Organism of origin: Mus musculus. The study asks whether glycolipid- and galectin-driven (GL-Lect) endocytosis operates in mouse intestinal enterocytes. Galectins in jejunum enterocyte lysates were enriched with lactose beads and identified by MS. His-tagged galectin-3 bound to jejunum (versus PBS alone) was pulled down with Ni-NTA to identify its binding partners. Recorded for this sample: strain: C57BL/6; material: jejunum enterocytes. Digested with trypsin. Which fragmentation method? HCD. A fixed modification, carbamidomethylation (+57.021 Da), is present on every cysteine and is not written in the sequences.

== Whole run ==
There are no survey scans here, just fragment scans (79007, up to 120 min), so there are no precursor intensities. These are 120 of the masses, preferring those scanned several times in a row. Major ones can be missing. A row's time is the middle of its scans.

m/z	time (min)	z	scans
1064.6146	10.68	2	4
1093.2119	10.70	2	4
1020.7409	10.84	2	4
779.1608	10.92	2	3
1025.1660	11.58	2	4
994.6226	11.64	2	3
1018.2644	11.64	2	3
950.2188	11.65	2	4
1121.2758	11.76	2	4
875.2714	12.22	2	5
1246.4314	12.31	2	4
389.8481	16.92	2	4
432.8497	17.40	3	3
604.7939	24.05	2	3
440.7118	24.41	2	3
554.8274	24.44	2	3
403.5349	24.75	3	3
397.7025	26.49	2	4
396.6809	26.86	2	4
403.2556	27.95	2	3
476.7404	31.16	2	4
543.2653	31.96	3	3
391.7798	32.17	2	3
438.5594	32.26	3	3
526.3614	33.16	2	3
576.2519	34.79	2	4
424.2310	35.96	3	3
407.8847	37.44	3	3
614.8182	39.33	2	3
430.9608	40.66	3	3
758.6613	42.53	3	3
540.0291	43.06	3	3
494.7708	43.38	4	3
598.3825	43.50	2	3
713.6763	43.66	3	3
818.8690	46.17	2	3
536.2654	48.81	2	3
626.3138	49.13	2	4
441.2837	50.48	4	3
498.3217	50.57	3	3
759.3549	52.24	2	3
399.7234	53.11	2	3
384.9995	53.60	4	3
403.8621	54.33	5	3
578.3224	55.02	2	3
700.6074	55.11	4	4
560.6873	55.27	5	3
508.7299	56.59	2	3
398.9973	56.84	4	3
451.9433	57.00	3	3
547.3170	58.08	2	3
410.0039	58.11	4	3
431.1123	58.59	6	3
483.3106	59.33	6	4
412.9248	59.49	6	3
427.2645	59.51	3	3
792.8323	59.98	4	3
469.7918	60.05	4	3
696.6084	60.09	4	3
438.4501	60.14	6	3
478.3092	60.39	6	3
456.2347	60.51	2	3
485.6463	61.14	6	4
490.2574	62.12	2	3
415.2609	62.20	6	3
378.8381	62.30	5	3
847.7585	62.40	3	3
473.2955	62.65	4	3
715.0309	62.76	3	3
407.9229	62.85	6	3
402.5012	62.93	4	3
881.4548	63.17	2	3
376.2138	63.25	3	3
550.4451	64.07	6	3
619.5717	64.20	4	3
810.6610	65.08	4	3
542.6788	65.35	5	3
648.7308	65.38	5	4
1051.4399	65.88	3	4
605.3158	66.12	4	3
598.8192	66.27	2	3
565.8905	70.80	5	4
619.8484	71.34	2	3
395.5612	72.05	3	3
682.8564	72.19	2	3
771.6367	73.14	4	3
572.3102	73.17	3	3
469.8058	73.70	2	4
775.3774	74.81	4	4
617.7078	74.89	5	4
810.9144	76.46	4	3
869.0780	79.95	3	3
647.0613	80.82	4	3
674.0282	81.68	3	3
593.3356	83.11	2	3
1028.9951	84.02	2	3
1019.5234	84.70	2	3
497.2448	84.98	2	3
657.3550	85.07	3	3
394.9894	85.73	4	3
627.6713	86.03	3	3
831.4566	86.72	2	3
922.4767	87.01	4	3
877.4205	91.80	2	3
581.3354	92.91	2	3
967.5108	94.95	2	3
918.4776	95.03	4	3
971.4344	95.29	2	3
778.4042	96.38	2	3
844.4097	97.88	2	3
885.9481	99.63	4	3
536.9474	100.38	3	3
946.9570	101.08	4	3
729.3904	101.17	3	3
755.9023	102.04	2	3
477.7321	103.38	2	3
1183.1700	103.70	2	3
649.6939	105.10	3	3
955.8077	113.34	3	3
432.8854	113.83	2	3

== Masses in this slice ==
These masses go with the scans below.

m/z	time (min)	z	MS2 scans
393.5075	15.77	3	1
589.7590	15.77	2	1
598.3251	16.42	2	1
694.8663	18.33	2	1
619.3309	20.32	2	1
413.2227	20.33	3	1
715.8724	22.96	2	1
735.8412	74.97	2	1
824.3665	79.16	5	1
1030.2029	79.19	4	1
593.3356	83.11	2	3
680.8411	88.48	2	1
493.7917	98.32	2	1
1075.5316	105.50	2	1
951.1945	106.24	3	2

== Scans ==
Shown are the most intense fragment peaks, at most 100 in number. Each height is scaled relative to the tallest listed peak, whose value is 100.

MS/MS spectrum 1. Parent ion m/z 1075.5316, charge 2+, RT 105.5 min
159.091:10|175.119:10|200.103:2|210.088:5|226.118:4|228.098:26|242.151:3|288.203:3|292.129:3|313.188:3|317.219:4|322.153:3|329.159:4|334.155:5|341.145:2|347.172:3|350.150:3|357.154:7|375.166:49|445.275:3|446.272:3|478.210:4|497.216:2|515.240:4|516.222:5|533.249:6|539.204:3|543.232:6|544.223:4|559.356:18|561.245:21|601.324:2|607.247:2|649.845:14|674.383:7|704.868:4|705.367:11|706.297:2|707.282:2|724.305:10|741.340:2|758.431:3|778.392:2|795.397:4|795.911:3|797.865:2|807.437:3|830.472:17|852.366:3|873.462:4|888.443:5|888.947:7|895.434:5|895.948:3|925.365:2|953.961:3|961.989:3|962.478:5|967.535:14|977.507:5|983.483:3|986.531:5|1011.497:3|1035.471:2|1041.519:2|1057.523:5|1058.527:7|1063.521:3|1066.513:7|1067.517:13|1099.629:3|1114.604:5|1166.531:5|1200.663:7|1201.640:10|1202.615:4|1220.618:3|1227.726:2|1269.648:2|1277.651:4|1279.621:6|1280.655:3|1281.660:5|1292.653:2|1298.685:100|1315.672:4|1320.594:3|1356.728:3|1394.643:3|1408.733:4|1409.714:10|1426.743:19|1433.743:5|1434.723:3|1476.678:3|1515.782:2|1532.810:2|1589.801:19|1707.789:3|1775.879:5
Labelled peaks: {"159.091": "imm(W)", "175.119": "y1", "200.103": "a2", "210.088": "b2-H2O", "226.118": "internal-QP", "228.098": "b2", "288.203": "y2", "292.129": "internal-YQ", "322.153": "internal-WY-CO", "334.155": "internal-FW", "347.172": "a3", "350.150": "internal-WY", "357.154": "b3-H2O", "375.166": "b3", "446.272": "y4", "478.210": "internal-WYQ", "497.216": "internal-FWY", "533.249": "a4", "543.232": "b4-H2O", "544.223": "b4-NH3", "559.356": "y5", "561.245": "b4", "601.324": "y11++", "649.845": "y12++", "674.383": "y6", "704.868": "y13-H2O++", "705.367": "y13-NH3++", "706.297": "b5-H2O", "707.282": "b5-NH3", "724.305": "b5", "830.472": "y8", "852.366": "b6", "888.443": "y15++", "888.947": "y15++ 13C", "961.989": "y16++", "967.535": "y9", "1066.513": "precursor-H2O++", "1114.604": "y10", "1201.640": "y11", "1281.660": "y12-NH3", "1298.685": "y12", "1408.733": "y13-H2O", "1409.714": "y13-NH3", "1426.743": "y13", "1476.678": "b12", "1589.801": "y14", "1775.879": "y15"}
Peptide candidates:
#1 [Acetyl]-ANFWYQPSFHGVDLSALR, medium

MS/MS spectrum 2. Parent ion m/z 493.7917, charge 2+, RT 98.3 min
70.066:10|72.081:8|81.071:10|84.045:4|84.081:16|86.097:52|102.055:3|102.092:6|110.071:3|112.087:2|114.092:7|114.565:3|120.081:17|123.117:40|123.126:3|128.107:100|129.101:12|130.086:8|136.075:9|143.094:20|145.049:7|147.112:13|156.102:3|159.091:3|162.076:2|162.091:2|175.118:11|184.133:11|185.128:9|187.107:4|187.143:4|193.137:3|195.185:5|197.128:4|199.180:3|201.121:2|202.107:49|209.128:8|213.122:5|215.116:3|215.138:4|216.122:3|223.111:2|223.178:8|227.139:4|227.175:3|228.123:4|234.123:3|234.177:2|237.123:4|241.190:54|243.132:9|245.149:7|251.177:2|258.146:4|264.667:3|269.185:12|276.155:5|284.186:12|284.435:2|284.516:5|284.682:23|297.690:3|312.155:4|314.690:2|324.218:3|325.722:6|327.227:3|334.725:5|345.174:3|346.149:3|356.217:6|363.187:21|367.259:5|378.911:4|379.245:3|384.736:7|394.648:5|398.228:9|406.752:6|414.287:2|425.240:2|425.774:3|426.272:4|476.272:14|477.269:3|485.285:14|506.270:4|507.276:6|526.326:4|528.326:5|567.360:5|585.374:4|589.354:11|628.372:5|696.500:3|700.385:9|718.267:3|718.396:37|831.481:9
Labelled peaks: {"84.045": "imm(E-H2O)", "84.081": "imm(K-NH3)", "86.097": "imm(L/I)", "102.055": "imm(E)", "128.107": "a1", "129.101": "y1-H2O", "130.086": "y1-NH3", "147.112": "y1", "156.102": "b1", "199.180": "internal-IL-CO", "201.121": "internal-LS", "215.138": "internal-IE-CO", "227.175": "internal-IL", "241.190": "a2", "243.132": "internal-IE", "251.177": "b2-H2O", "258.146": "y2-H2O", "269.185": "b2", "276.155": "y2", "345.174": "y3-H2O", "356.217": "internal-IEI", "363.187": "y3", "398.228": "b3", "476.272": "y4", "589.354": "y5", "700.385": "y6-H2O", "718.396": "y6", "831.481": "y7"}
Peptide candidates:
#1 [Acetyl]-LIEILSEK, fairly high

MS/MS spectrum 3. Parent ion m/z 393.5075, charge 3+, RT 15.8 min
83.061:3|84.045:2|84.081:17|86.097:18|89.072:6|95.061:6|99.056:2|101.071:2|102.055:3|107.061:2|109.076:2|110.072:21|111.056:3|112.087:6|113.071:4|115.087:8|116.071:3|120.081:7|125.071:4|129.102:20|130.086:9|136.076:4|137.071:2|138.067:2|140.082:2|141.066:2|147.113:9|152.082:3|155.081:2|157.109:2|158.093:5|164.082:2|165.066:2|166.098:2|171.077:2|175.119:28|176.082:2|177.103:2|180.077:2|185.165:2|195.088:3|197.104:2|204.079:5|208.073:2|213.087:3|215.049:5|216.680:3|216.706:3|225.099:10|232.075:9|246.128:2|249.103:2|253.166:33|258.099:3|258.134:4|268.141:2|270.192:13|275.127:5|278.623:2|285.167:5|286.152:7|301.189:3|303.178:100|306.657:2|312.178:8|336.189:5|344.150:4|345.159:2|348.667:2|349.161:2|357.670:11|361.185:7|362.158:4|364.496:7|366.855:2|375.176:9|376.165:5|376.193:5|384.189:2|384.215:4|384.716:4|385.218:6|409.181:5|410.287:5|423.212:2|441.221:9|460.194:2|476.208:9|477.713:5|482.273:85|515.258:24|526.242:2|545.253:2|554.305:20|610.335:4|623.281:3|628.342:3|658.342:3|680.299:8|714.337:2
Labelled peaks: {"110.072": "imm(H)", "112.087": "imm(R-NH3)", "120.081": "imm(F)", "157.109": "y1-H2O", "158.093": "y1-NH3", "175.119": "y1", "197.104": "a2", "225.099": "b2", "278.623": "b5++", "344.150": "b3-H2O", "361.185": "y3", "362.158": "b3", "364.496": "y9+++", "409.181": "y7++", "476.208": "y4", "477.713": "y8++", "623.281": "y5", "680.299": "y6"}
Peptide candidates:
#1 SHHHGFDADR, high

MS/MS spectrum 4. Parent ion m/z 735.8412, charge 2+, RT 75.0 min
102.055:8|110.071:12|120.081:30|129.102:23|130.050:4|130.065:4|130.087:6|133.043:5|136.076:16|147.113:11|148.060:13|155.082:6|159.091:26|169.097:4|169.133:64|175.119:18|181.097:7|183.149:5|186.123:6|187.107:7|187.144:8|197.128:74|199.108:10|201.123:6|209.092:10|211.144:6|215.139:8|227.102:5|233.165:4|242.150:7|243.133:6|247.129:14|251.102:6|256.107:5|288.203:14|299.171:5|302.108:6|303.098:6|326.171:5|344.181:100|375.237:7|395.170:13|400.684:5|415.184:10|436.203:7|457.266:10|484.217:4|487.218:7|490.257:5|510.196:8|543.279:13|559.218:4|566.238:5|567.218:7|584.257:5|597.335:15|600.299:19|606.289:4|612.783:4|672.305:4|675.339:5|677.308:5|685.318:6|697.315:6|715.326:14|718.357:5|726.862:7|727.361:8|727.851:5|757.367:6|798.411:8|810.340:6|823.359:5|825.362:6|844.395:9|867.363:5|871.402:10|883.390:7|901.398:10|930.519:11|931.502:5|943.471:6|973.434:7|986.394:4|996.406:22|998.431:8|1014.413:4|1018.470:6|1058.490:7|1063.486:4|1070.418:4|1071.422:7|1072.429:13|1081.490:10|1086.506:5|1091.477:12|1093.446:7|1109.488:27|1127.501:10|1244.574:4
Labelled peaks: {"102.055": "a1", "130.050": "y1-H2O", "148.060": "y1", "159.091": "imm(W)", "199.108": "a2", "209.092": "b2-H2O", "227.102": "b2", "247.129": "y2", "326.171": "y3-H2O", "344.181": "y3", "395.170": "b3-H2O", "415.184": "internal-DGEL", "457.266": "y4", "510.196": "b4-H2O", "567.218": "b5-H2O", "612.783": "b11++", "810.340": "b7-H2O", "867.363": "b8-H2O", "943.471": "y9", "996.406": "b9-H2O", "1014.413": "b9", "1058.490": "y10", "1109.488": "b10-H2O", "1127.501": "b10", "1244.574": "y11"}
Peptide candidates:
#1 EPWDGKDGELPVE, high

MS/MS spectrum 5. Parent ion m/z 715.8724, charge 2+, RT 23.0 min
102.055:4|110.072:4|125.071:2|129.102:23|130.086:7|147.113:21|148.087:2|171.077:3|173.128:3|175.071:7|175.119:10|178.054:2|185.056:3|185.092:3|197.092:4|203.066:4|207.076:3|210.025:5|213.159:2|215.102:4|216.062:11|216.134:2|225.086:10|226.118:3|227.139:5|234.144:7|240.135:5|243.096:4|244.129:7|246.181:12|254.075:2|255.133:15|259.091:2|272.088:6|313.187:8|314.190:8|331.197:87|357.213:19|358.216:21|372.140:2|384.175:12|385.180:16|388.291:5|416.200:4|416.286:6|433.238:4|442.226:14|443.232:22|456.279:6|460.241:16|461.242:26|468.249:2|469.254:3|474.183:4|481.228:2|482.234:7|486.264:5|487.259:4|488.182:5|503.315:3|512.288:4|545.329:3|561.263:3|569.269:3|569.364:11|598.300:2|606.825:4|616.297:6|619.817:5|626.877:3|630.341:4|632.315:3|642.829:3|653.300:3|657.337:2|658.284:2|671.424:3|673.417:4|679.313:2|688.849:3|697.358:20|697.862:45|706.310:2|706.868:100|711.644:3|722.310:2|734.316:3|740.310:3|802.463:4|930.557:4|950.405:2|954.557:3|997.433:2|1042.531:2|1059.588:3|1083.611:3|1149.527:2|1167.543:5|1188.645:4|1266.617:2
Labelled peaks: {"102.055": "imm(E)", "129.102": "y1-H2O", "130.086": "y1-NH3", "147.113": "y1", "215.102": "a2", "225.086": "b2-H2O", "243.096": "b2", "246.181": "y2", "372.140": "b3", "416.286": "y4", "545.329": "y5", "630.341": "y11++", "673.417": "y6", "706.868": "precursor-H2O++", "740.310": "b6-H2O", "802.463": "y7", "930.557": "y8", "997.433": "b8-H2O", "1059.588": "y9", "1167.543": "b10-H2O", "1188.645": "y10", "1266.617": "b11-H2O"}
Peptide candidates:
#1 [Acetyl]-EAEEKEKEGIVK, fairly high

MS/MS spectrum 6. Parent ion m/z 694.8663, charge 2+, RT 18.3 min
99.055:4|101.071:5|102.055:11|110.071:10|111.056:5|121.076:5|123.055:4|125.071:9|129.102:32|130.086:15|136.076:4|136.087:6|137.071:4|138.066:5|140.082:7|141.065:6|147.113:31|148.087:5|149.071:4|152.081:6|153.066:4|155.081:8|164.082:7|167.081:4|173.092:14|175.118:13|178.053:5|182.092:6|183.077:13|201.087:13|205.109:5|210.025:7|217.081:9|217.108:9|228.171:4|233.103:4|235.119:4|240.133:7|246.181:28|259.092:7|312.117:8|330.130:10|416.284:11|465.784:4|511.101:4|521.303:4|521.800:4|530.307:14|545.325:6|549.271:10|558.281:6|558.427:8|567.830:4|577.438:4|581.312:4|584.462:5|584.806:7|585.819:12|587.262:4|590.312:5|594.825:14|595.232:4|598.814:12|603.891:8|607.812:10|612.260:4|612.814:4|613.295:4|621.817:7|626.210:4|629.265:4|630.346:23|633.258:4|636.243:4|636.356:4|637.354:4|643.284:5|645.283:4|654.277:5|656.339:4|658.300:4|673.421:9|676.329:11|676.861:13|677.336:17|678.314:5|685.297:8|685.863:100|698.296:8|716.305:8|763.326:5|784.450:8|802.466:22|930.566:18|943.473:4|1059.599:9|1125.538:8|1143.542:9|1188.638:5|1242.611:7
Relative to scan 5, the neutral mass is about 42.01 Da lighter. Shared peaks include scan 5's y4, y5, y6, y7, y8, y9, y10 and y11++. Shifted by that mass: scan 5's b2 to 201.087, b3 to 330.130.
Labelled peaks: {"102.055": "a1", "129.102": "y1-H2O", "130.086": "y1-NH3", "147.113": "y1", "173.092": "a2", "183.077": "b2-H2O", "201.087": "b2", "228.171": "y2-H2O", "246.181": "y2", "259.092": "internal-EE", "312.117": "b3-H2O", "330.130": "b3", "416.284": "y4", "465.784": "y8++", "521.303": "y9-H2O++", "521.800": "y9-NH3++", "530.307": "y9++", "545.325": "y5", "585.819": "y10-H2O++", "587.262": "b5", "594.825": "y10++", "612.814": "b11-H2O++", "613.295": "b11-NH3++", "621.817": "b11++", "630.346": "y11++", "673.421": "y6", "685.863": "precursor-H2O++", "698.296": "b6-H2O", "716.305": "b6", "784.450": "y7-H2O", "802.466": "y7", "930.566": "y8", "1059.599": "y9", "1125.538": "b10-H2O", "1143.542": "b10", "1188.638": "y10", "1242.611": "b11"}
Peptide candidates:
#1 EAEEKEKEGIVK, high

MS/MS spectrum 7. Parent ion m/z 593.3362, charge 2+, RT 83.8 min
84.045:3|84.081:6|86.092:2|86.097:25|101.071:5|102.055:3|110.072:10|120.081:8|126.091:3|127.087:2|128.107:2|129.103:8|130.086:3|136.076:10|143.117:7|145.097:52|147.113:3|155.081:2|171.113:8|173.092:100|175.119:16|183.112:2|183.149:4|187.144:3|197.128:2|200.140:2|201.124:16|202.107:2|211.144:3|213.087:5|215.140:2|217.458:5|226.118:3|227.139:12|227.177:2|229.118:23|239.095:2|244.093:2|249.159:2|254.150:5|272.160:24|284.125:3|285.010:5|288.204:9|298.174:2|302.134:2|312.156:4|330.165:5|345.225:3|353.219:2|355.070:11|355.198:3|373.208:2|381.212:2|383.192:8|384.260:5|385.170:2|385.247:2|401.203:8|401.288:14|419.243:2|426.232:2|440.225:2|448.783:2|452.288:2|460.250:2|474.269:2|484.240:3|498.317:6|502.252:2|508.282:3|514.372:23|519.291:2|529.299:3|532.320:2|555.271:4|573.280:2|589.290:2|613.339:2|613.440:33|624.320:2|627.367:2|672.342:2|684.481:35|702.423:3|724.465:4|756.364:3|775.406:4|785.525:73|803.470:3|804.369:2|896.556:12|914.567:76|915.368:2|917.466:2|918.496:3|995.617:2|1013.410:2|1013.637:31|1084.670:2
Labelled peaks: {"86.097": "imm(L/I)", "120.081": "imm(F)", "143.117": "a2", "171.113": "b2", "175.119": "y1", "355.198": "a4", "383.192": "b4", "419.243": "y3", "484.240": "b5", "508.282": "y9++", "532.320": "y4", "702.423": "y6", "803.470": "y7", "918.496": "y8"}
Peptide candidates:
#1 LGPDTGLLFPR, fairly high
Looks chimeric with: TAVETAVLLLR [z=2] - b2 173.092, b3 272.160, y2 288.204, b4 401.203, y3 401.288, b5 502.252, y4 514.372, y5 613.440, y6 684.481, y7 785.525, y8 914.567, y9 1013.637, y10 1084.670

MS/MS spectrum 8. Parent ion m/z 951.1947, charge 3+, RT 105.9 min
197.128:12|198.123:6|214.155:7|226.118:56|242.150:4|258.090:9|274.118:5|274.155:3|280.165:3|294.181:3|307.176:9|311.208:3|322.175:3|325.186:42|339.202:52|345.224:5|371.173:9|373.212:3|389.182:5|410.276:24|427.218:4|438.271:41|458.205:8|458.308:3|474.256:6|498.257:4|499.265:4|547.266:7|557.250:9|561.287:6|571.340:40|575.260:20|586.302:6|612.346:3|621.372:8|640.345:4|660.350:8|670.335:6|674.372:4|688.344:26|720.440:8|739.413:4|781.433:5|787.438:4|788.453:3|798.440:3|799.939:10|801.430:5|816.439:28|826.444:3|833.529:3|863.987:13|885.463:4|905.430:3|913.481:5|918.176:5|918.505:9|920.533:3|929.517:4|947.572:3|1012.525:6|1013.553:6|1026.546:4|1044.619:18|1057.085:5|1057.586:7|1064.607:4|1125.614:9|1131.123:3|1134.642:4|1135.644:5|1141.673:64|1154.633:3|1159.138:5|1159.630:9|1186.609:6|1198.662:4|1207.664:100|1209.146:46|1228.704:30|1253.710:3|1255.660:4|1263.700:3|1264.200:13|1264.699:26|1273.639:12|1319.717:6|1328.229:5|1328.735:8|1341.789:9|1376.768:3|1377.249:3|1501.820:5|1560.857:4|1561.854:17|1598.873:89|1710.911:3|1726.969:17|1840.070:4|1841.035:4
Labelled peaks: {"197.128": "b2", "198.123": "internal-PQ-CO", "214.155": "internal-QL-CO", "226.118": "internal-PQ", "242.150": "internal-QL", "258.090": "internal-PC", "274.118": "internal-SW", "307.176": "b3-H2O", "325.186": "b3", "339.202": "internal-PQL", "345.224": "y3", "371.173": "internal-PCL", "389.182": "internal-PGFS", "410.276": "a4", "438.271": "b4", "458.205": "internal-PCLS", "458.308": "y4", "571.340": "y10++", "575.260": "internal-PGFSW", "621.372": "y5", "640.345": "internal-PQLPGF", "688.344": "internal-PGFSWI", "720.440": "y6", "739.413": "b7", "799.939": "y14++", "826.444": "b8", "833.529": "y7", "863.987": "y15++", "918.176": "y24+++", "918.505": "y24+++ 13C", "920.533": "y16++", "947.572": "y8", "1012.525": "b9", "1044.619": "y9", "1057.085": "y18++", "1057.586": "y18++ 13C", "1125.614": "b10", "1141.673": "y10", "1159.138": "y20++", "1159.630": "y20++ 13C", "1198.662": "y21-H2O++", "1207.664": "y21++", "1228.704": "y11", "1253.710": "b11", "1264.200": "y22++", "1264.699": "y22++ 13C", "1319.717": "y23-NH3++", "1328.229": "y23++", "1328.735": "y23++ 13C", "1341.789": "y12", "1501.820": "y13", "1598.873": "y14", "1710.911": "b15", "1726.969": "y15"}
Peptide candidates:
#1 VPQLPGFSWIKPCLSPPNIVYIGLR, high

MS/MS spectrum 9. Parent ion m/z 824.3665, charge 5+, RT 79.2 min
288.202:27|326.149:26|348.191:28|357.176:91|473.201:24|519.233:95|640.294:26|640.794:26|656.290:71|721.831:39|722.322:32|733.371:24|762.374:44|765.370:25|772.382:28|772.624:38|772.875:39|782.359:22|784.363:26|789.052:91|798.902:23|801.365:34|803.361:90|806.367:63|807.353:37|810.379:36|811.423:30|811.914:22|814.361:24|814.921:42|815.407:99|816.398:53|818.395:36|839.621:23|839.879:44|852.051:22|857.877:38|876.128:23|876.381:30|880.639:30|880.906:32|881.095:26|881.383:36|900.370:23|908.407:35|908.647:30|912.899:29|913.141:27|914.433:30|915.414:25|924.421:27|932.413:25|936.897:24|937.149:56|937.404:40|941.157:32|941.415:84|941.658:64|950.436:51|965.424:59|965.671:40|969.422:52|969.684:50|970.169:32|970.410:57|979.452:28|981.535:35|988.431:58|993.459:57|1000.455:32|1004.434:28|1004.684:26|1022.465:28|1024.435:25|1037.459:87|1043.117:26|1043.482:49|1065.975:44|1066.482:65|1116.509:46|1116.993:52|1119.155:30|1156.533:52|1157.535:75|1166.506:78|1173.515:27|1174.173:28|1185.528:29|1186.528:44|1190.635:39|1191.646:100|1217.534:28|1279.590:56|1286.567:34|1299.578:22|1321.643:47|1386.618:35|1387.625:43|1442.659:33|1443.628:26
Labelled peaks: {"348.191": "internal-AYL", "357.176": "b3", "519.233": "y4", "640.294": "y10++", "640.794": "y10++ 13C", "656.290": "y5", "721.831": "y11++", "803.361": "y6", "857.877": "y14++", "914.433": "y15++", "932.413": "y7-H2O", "950.436": "y7", "969.422": "y25+++", "988.431": "y26+++", "1022.465": "y17++", "1037.459": "y8", "1065.975": "y18++", "1066.482": "y18++ 13C", "1116.509": "y19++", "1119.155": "y29+++", "1166.506": "y9", "1173.515": "y30+++", "1279.590": "y10", "1442.659": "y11"}
Peptide candidates:
#1 NELNEYTQYGHESPSHTSSEINSAYLESFFHSCPR, high

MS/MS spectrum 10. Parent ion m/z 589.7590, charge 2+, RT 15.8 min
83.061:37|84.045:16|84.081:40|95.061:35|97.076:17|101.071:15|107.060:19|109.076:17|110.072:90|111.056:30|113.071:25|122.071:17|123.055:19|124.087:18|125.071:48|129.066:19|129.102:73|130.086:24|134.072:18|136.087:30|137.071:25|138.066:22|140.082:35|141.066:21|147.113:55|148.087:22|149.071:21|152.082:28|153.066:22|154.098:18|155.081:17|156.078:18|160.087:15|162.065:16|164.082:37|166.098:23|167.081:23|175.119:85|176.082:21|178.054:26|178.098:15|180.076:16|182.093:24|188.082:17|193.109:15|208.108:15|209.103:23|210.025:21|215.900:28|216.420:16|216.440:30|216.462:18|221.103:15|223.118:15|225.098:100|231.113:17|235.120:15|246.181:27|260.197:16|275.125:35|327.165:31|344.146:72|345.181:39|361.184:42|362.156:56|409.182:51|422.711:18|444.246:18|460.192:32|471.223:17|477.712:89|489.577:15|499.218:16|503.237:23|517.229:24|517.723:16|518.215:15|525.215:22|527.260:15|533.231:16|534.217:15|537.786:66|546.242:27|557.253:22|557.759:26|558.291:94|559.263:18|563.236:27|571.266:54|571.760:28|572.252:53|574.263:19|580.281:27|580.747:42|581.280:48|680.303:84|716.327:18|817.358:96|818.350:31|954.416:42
The same neutral mass as scan 3, at another charge and at about the same time. The peaks in common include that scan's b2, b3, y1, y3, y6, y7++ and y8++.
Labelled peaks: {"110.072": "imm(H)", "175.119": "y1", "225.098": "b2", "344.146": "b3-H2O", "361.184": "y3", "362.156": "b3", "409.182": "y7++", "471.223": "a4", "477.712": "y8++", "499.218": "b4", "546.242": "y9++", "580.747": "precursor-H2O++", "680.303": "y6", "817.358": "y7", "954.416": "y8"}
Peptide candidates:
#1 SHHHGFDADR, high

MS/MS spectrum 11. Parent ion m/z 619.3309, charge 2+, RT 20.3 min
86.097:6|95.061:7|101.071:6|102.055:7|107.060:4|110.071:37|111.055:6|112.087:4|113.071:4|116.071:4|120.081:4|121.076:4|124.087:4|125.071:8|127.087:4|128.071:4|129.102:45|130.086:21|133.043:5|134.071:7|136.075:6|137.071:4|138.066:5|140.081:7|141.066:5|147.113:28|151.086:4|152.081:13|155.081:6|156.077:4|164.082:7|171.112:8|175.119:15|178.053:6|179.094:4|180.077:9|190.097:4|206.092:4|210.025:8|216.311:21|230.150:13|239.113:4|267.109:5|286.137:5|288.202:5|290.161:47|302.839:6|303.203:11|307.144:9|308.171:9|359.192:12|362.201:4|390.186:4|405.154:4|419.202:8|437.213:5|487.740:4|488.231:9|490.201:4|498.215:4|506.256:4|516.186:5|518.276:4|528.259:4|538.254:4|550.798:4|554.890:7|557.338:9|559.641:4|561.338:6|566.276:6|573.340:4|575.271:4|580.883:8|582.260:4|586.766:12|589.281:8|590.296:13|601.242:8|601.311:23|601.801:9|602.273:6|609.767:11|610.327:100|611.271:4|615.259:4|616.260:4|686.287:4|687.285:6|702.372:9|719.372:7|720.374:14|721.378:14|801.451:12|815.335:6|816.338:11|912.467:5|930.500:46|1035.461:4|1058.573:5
Labelled peaks: {"101.071": "imm(Q)", "102.055": "imm(E)", "110.071": "imm(H)", "129.102": "y1-H2O", "130.086": "y1-NH3", "147.113": "y1", "152.081": "a1", "180.077": "b1", "290.161": "b2-H2O", "303.203": "y3", "308.171": "b2", "419.202": "b3-H2O", "437.213": "b3", "487.740": "b9-H2O++", "488.231": "b9-NH3++", "518.276": "b4-H2O", "573.340": "y6", "610.327": "precursor-H2O++", "702.372": "y7", "801.451": "y8", "912.467": "y9-H2O", "930.500": "y9", "1058.573": "y10"}
Peptide candidates:
#1 [Acetyl]-HKEVEAAQGVK, fairly high

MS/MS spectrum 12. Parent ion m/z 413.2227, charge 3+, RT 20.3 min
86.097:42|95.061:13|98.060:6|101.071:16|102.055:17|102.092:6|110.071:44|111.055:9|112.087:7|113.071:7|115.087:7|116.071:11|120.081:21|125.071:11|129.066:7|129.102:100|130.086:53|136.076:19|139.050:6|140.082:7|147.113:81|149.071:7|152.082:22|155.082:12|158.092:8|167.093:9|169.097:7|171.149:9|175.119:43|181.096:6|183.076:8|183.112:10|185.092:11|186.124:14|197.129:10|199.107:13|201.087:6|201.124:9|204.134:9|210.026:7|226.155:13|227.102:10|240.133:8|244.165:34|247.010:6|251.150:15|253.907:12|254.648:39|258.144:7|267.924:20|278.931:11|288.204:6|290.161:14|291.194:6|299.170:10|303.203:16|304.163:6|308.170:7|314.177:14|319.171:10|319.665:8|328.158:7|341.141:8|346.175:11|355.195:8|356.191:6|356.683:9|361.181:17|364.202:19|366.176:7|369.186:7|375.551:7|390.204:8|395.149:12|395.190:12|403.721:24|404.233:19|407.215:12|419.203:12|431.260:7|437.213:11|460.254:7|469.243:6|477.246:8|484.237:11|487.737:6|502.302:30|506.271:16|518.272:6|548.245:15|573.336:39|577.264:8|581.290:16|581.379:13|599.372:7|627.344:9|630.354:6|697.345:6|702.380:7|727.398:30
The same neutral mass as scan 11, in a different charge state and at about the same time. Recurring here: scan 11's b2, b3, y1, y3, y6 and y7.
Labelled peaks: {"101.071": "imm(Q)", "102.055": "imm(E)", "110.071": "imm(H)", "129.102": "y1-H2O", "130.086": "y1-NH3", "147.113": "y1", "152.082": "a1", "290.161": "b2-H2O", "303.203": "y3", "308.170": "b2", "328.158": "internal-AAQG", "356.191": "internal-AQGV", "407.215": "precursor-H2O+++", "419.203": "b3-H2O", "431.260": "y4", "437.213": "b3", "487.737": "b9-H2O++", "502.302": "y5", "518.272": "b4-H2O", "573.336": "y6", "702.380": "y7"}
Peptide candidates:
#1 [Acetyl]-HKEVEAAQGVK, fairly high

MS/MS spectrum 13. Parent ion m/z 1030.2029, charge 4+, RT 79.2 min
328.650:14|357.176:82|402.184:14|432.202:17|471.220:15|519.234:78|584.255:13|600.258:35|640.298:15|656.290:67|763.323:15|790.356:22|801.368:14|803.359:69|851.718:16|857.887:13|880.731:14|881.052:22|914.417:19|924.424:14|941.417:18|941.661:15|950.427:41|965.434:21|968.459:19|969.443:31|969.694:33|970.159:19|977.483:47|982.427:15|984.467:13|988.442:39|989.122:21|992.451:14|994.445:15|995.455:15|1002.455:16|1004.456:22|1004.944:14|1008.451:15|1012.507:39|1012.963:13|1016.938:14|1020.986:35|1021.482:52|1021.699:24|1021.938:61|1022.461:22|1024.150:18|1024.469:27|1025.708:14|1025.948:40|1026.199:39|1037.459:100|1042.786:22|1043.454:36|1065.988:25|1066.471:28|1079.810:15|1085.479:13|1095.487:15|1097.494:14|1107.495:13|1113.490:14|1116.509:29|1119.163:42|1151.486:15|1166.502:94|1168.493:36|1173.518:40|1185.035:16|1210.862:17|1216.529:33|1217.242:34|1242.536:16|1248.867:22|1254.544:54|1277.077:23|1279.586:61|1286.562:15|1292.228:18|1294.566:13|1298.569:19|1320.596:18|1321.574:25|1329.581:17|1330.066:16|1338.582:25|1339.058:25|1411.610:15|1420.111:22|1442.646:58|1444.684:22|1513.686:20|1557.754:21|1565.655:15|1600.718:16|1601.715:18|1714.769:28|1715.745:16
Same neutral mass as scan 9, at another charge and at about the same time. The peaks in common include scan 9's y15++, y17++, y18++, y19++, y25+++, y26+++, y29+++ and y30+++.
Labelled peaks: {"328.650": "y5++", "357.176": "b3", "402.184": "y6++", "432.202": "y3", "471.220": "b4", "519.234": "y4", "600.258": "b5", "640.298": "y10++", "656.290": "y5", "763.323": "b6", "790.356": "y20+++", "803.359": "y6", "851.718": "y22+++", "857.887": "y14++", "880.731": "y23+++", "914.417": "y15++", "950.427": "y7", "969.443": "y25+++", "988.442": "y26+++", "1022.461": "y17++", "1025.708": "precursor-H2O++++", "1025.948": "precursor-NH3++++", "1026.199": "precursor-NH3++++ 13C", "1037.459": "y8", "1042.786": "y27+++", "1065.988": "y18++", "1085.479": "y28+++", "1107.495": "y19-H2O++", "1116.509": "y19++", "1119.163": "y29+++", "1166.502": "y9", "1173.518": "y30+++", "1185.035": "y20++", "1216.529": "y31+++", "1254.544": "y32+++", "1277.077": "y22++", "1279.586": "y10", "1292.228": "y33+++", "1320.596": "y23++", "1329.581": "b24-H2O++", "1330.066": "b24-NH3++", "1338.582": "b24++", "1411.610": "b25-NH3++", "1420.111": "b25++", "1442.646": "y11", "1513.686": "y12", "1565.655": "b13", "1600.718": "y13", "1601.715": "y13 13C", "1714.769": "y14"}
Peptide candidates:
#1 NELNEYTQYGHESPSHTSSEINSAYLESFFHSCPR, high

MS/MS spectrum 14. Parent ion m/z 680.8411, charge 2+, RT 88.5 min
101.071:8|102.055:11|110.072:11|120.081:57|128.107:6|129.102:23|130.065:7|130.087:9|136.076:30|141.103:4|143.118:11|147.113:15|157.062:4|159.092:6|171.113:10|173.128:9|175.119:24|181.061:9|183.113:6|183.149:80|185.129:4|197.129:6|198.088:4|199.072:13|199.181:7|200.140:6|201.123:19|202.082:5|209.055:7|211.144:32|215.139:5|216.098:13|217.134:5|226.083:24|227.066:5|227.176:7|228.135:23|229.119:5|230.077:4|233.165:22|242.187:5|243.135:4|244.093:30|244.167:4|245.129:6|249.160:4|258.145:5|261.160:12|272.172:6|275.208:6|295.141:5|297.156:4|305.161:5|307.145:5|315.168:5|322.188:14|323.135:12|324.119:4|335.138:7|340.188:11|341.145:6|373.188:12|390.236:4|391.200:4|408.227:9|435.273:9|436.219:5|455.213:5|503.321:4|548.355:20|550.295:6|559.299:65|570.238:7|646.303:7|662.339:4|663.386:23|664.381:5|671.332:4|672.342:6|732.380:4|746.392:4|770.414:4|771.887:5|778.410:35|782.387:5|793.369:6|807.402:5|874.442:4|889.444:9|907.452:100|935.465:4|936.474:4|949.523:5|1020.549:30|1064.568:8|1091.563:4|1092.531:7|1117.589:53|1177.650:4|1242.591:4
Labelled peaks: {"102.055": "a1", "120.081": "imm(F)", "175.119": "y1", "183.149": "internal-PI-CO", "199.181": "internal-LI-CO", "201.123": "internal-DL-CO", "211.144": "internal-PI", "215.139": "internal-IE-CO", "216.098": "a2", "226.083": "b2-H2O", "227.066": "b2-NH3", "227.176": "internal-LI", "229.119": "internal-DL", "233.165": "internal-IF-CO", "243.135": "internal-IE", "244.093": "b2", "261.160": "internal-IF", "305.161": "y2-NH3", "322.188": "y2", "323.135": "b3-H2O", "324.119": "b3-NH3", "340.188": "internal-PIE", "341.145": "b3", "435.273": "y3", "436.219": "b4-H2O", "455.213": "internal-PIED", "548.355": "y4", "550.295": "y9-H2O++", "559.299": "y9++", "570.238": "internal-PIEDD", "663.386": "y5", "778.410": "y6", "889.444": "y7-H2O", "907.452": "y7", "1117.589": "y9"}
Peptide candidates:
#1 ENPIEDDLIFR, high

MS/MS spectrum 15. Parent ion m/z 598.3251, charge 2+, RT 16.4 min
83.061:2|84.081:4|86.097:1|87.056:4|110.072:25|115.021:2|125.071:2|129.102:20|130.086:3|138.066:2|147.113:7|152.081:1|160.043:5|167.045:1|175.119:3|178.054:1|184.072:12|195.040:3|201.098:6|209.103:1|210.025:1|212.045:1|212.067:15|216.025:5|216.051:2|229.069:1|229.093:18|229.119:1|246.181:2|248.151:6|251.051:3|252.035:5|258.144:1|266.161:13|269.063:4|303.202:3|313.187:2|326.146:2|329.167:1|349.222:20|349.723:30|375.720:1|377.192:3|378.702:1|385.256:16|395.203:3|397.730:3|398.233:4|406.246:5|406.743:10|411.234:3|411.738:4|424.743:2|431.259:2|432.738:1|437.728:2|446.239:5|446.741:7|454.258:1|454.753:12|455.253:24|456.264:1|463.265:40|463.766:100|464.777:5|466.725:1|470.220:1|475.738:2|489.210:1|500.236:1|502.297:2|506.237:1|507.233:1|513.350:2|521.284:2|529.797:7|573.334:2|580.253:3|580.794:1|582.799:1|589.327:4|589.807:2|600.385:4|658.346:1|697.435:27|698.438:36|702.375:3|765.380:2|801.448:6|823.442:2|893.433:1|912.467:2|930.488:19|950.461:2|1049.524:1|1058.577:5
Compared with scan 12, the neutral mass is about 42.01 Da lighter. The peaks in common include that scan's y1, y3, y4, y5, y6 and y7. Moved by the same mass: scan 12's b2 to 266.161, b3 to 395.203.
Labelled peaks: {"84.081": "imm(K-NH3)", "110.072": "imm(H)", "129.102": "y1-H2O", "130.086": "y1-NH3", "147.113": "y1", "246.181": "y2", "248.151": "b2-H2O", "266.161": "b2", "303.202": "y3", "377.192": "b3-H2O", "395.203": "b3", "431.259": "y4", "466.725": "b9-H2O++", "475.738": "b9++", "502.297": "y5", "521.284": "y10-NH3++", "529.797": "y10++", "573.334": "y6", "589.327": "precursor-H2O++", "589.807": "precursor-NH3++", "702.375": "y7", "765.380": "b7", "801.448": "y8", "893.433": "b8", "912.467": "y9-H2O", "930.488": "y9", "950.461": "b9", "1049.524": "b10", "1058.577": "y10"}
Peptide candidates:
#1 HKEVEAAQGVK, high

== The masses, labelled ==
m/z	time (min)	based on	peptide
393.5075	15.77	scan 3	SHHHGFDADR
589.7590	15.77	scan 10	SHHHGFDADR
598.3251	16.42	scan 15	HKEVEAAQGVK
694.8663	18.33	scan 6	EAEEKEKEGIVK
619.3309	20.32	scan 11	[Acetyl]-HKEVEAAQGVK
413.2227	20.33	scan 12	[Acetyl]-HKEVEAAQGVK
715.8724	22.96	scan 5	[Acetyl]-EAEEKEKEGIVK
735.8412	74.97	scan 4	EPWDGKDGELPVE
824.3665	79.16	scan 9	NELNEYTQYGHESPSHTSSEINSAYLESFFHSCPR
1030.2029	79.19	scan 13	NELNEYTQYGHESPSHTSSEINSAYLESFFHSCPR
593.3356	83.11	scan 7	LGPDTGLLFPR
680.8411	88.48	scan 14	ENPIEDDLIFR
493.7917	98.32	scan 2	[Acetyl]-LIEILSEK
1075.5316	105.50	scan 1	[Acetyl]-ANFWYQPSFHGVDLSALR (uncertain)
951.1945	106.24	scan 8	VPQLPGFSWIKPCLSPPNIVYIGLR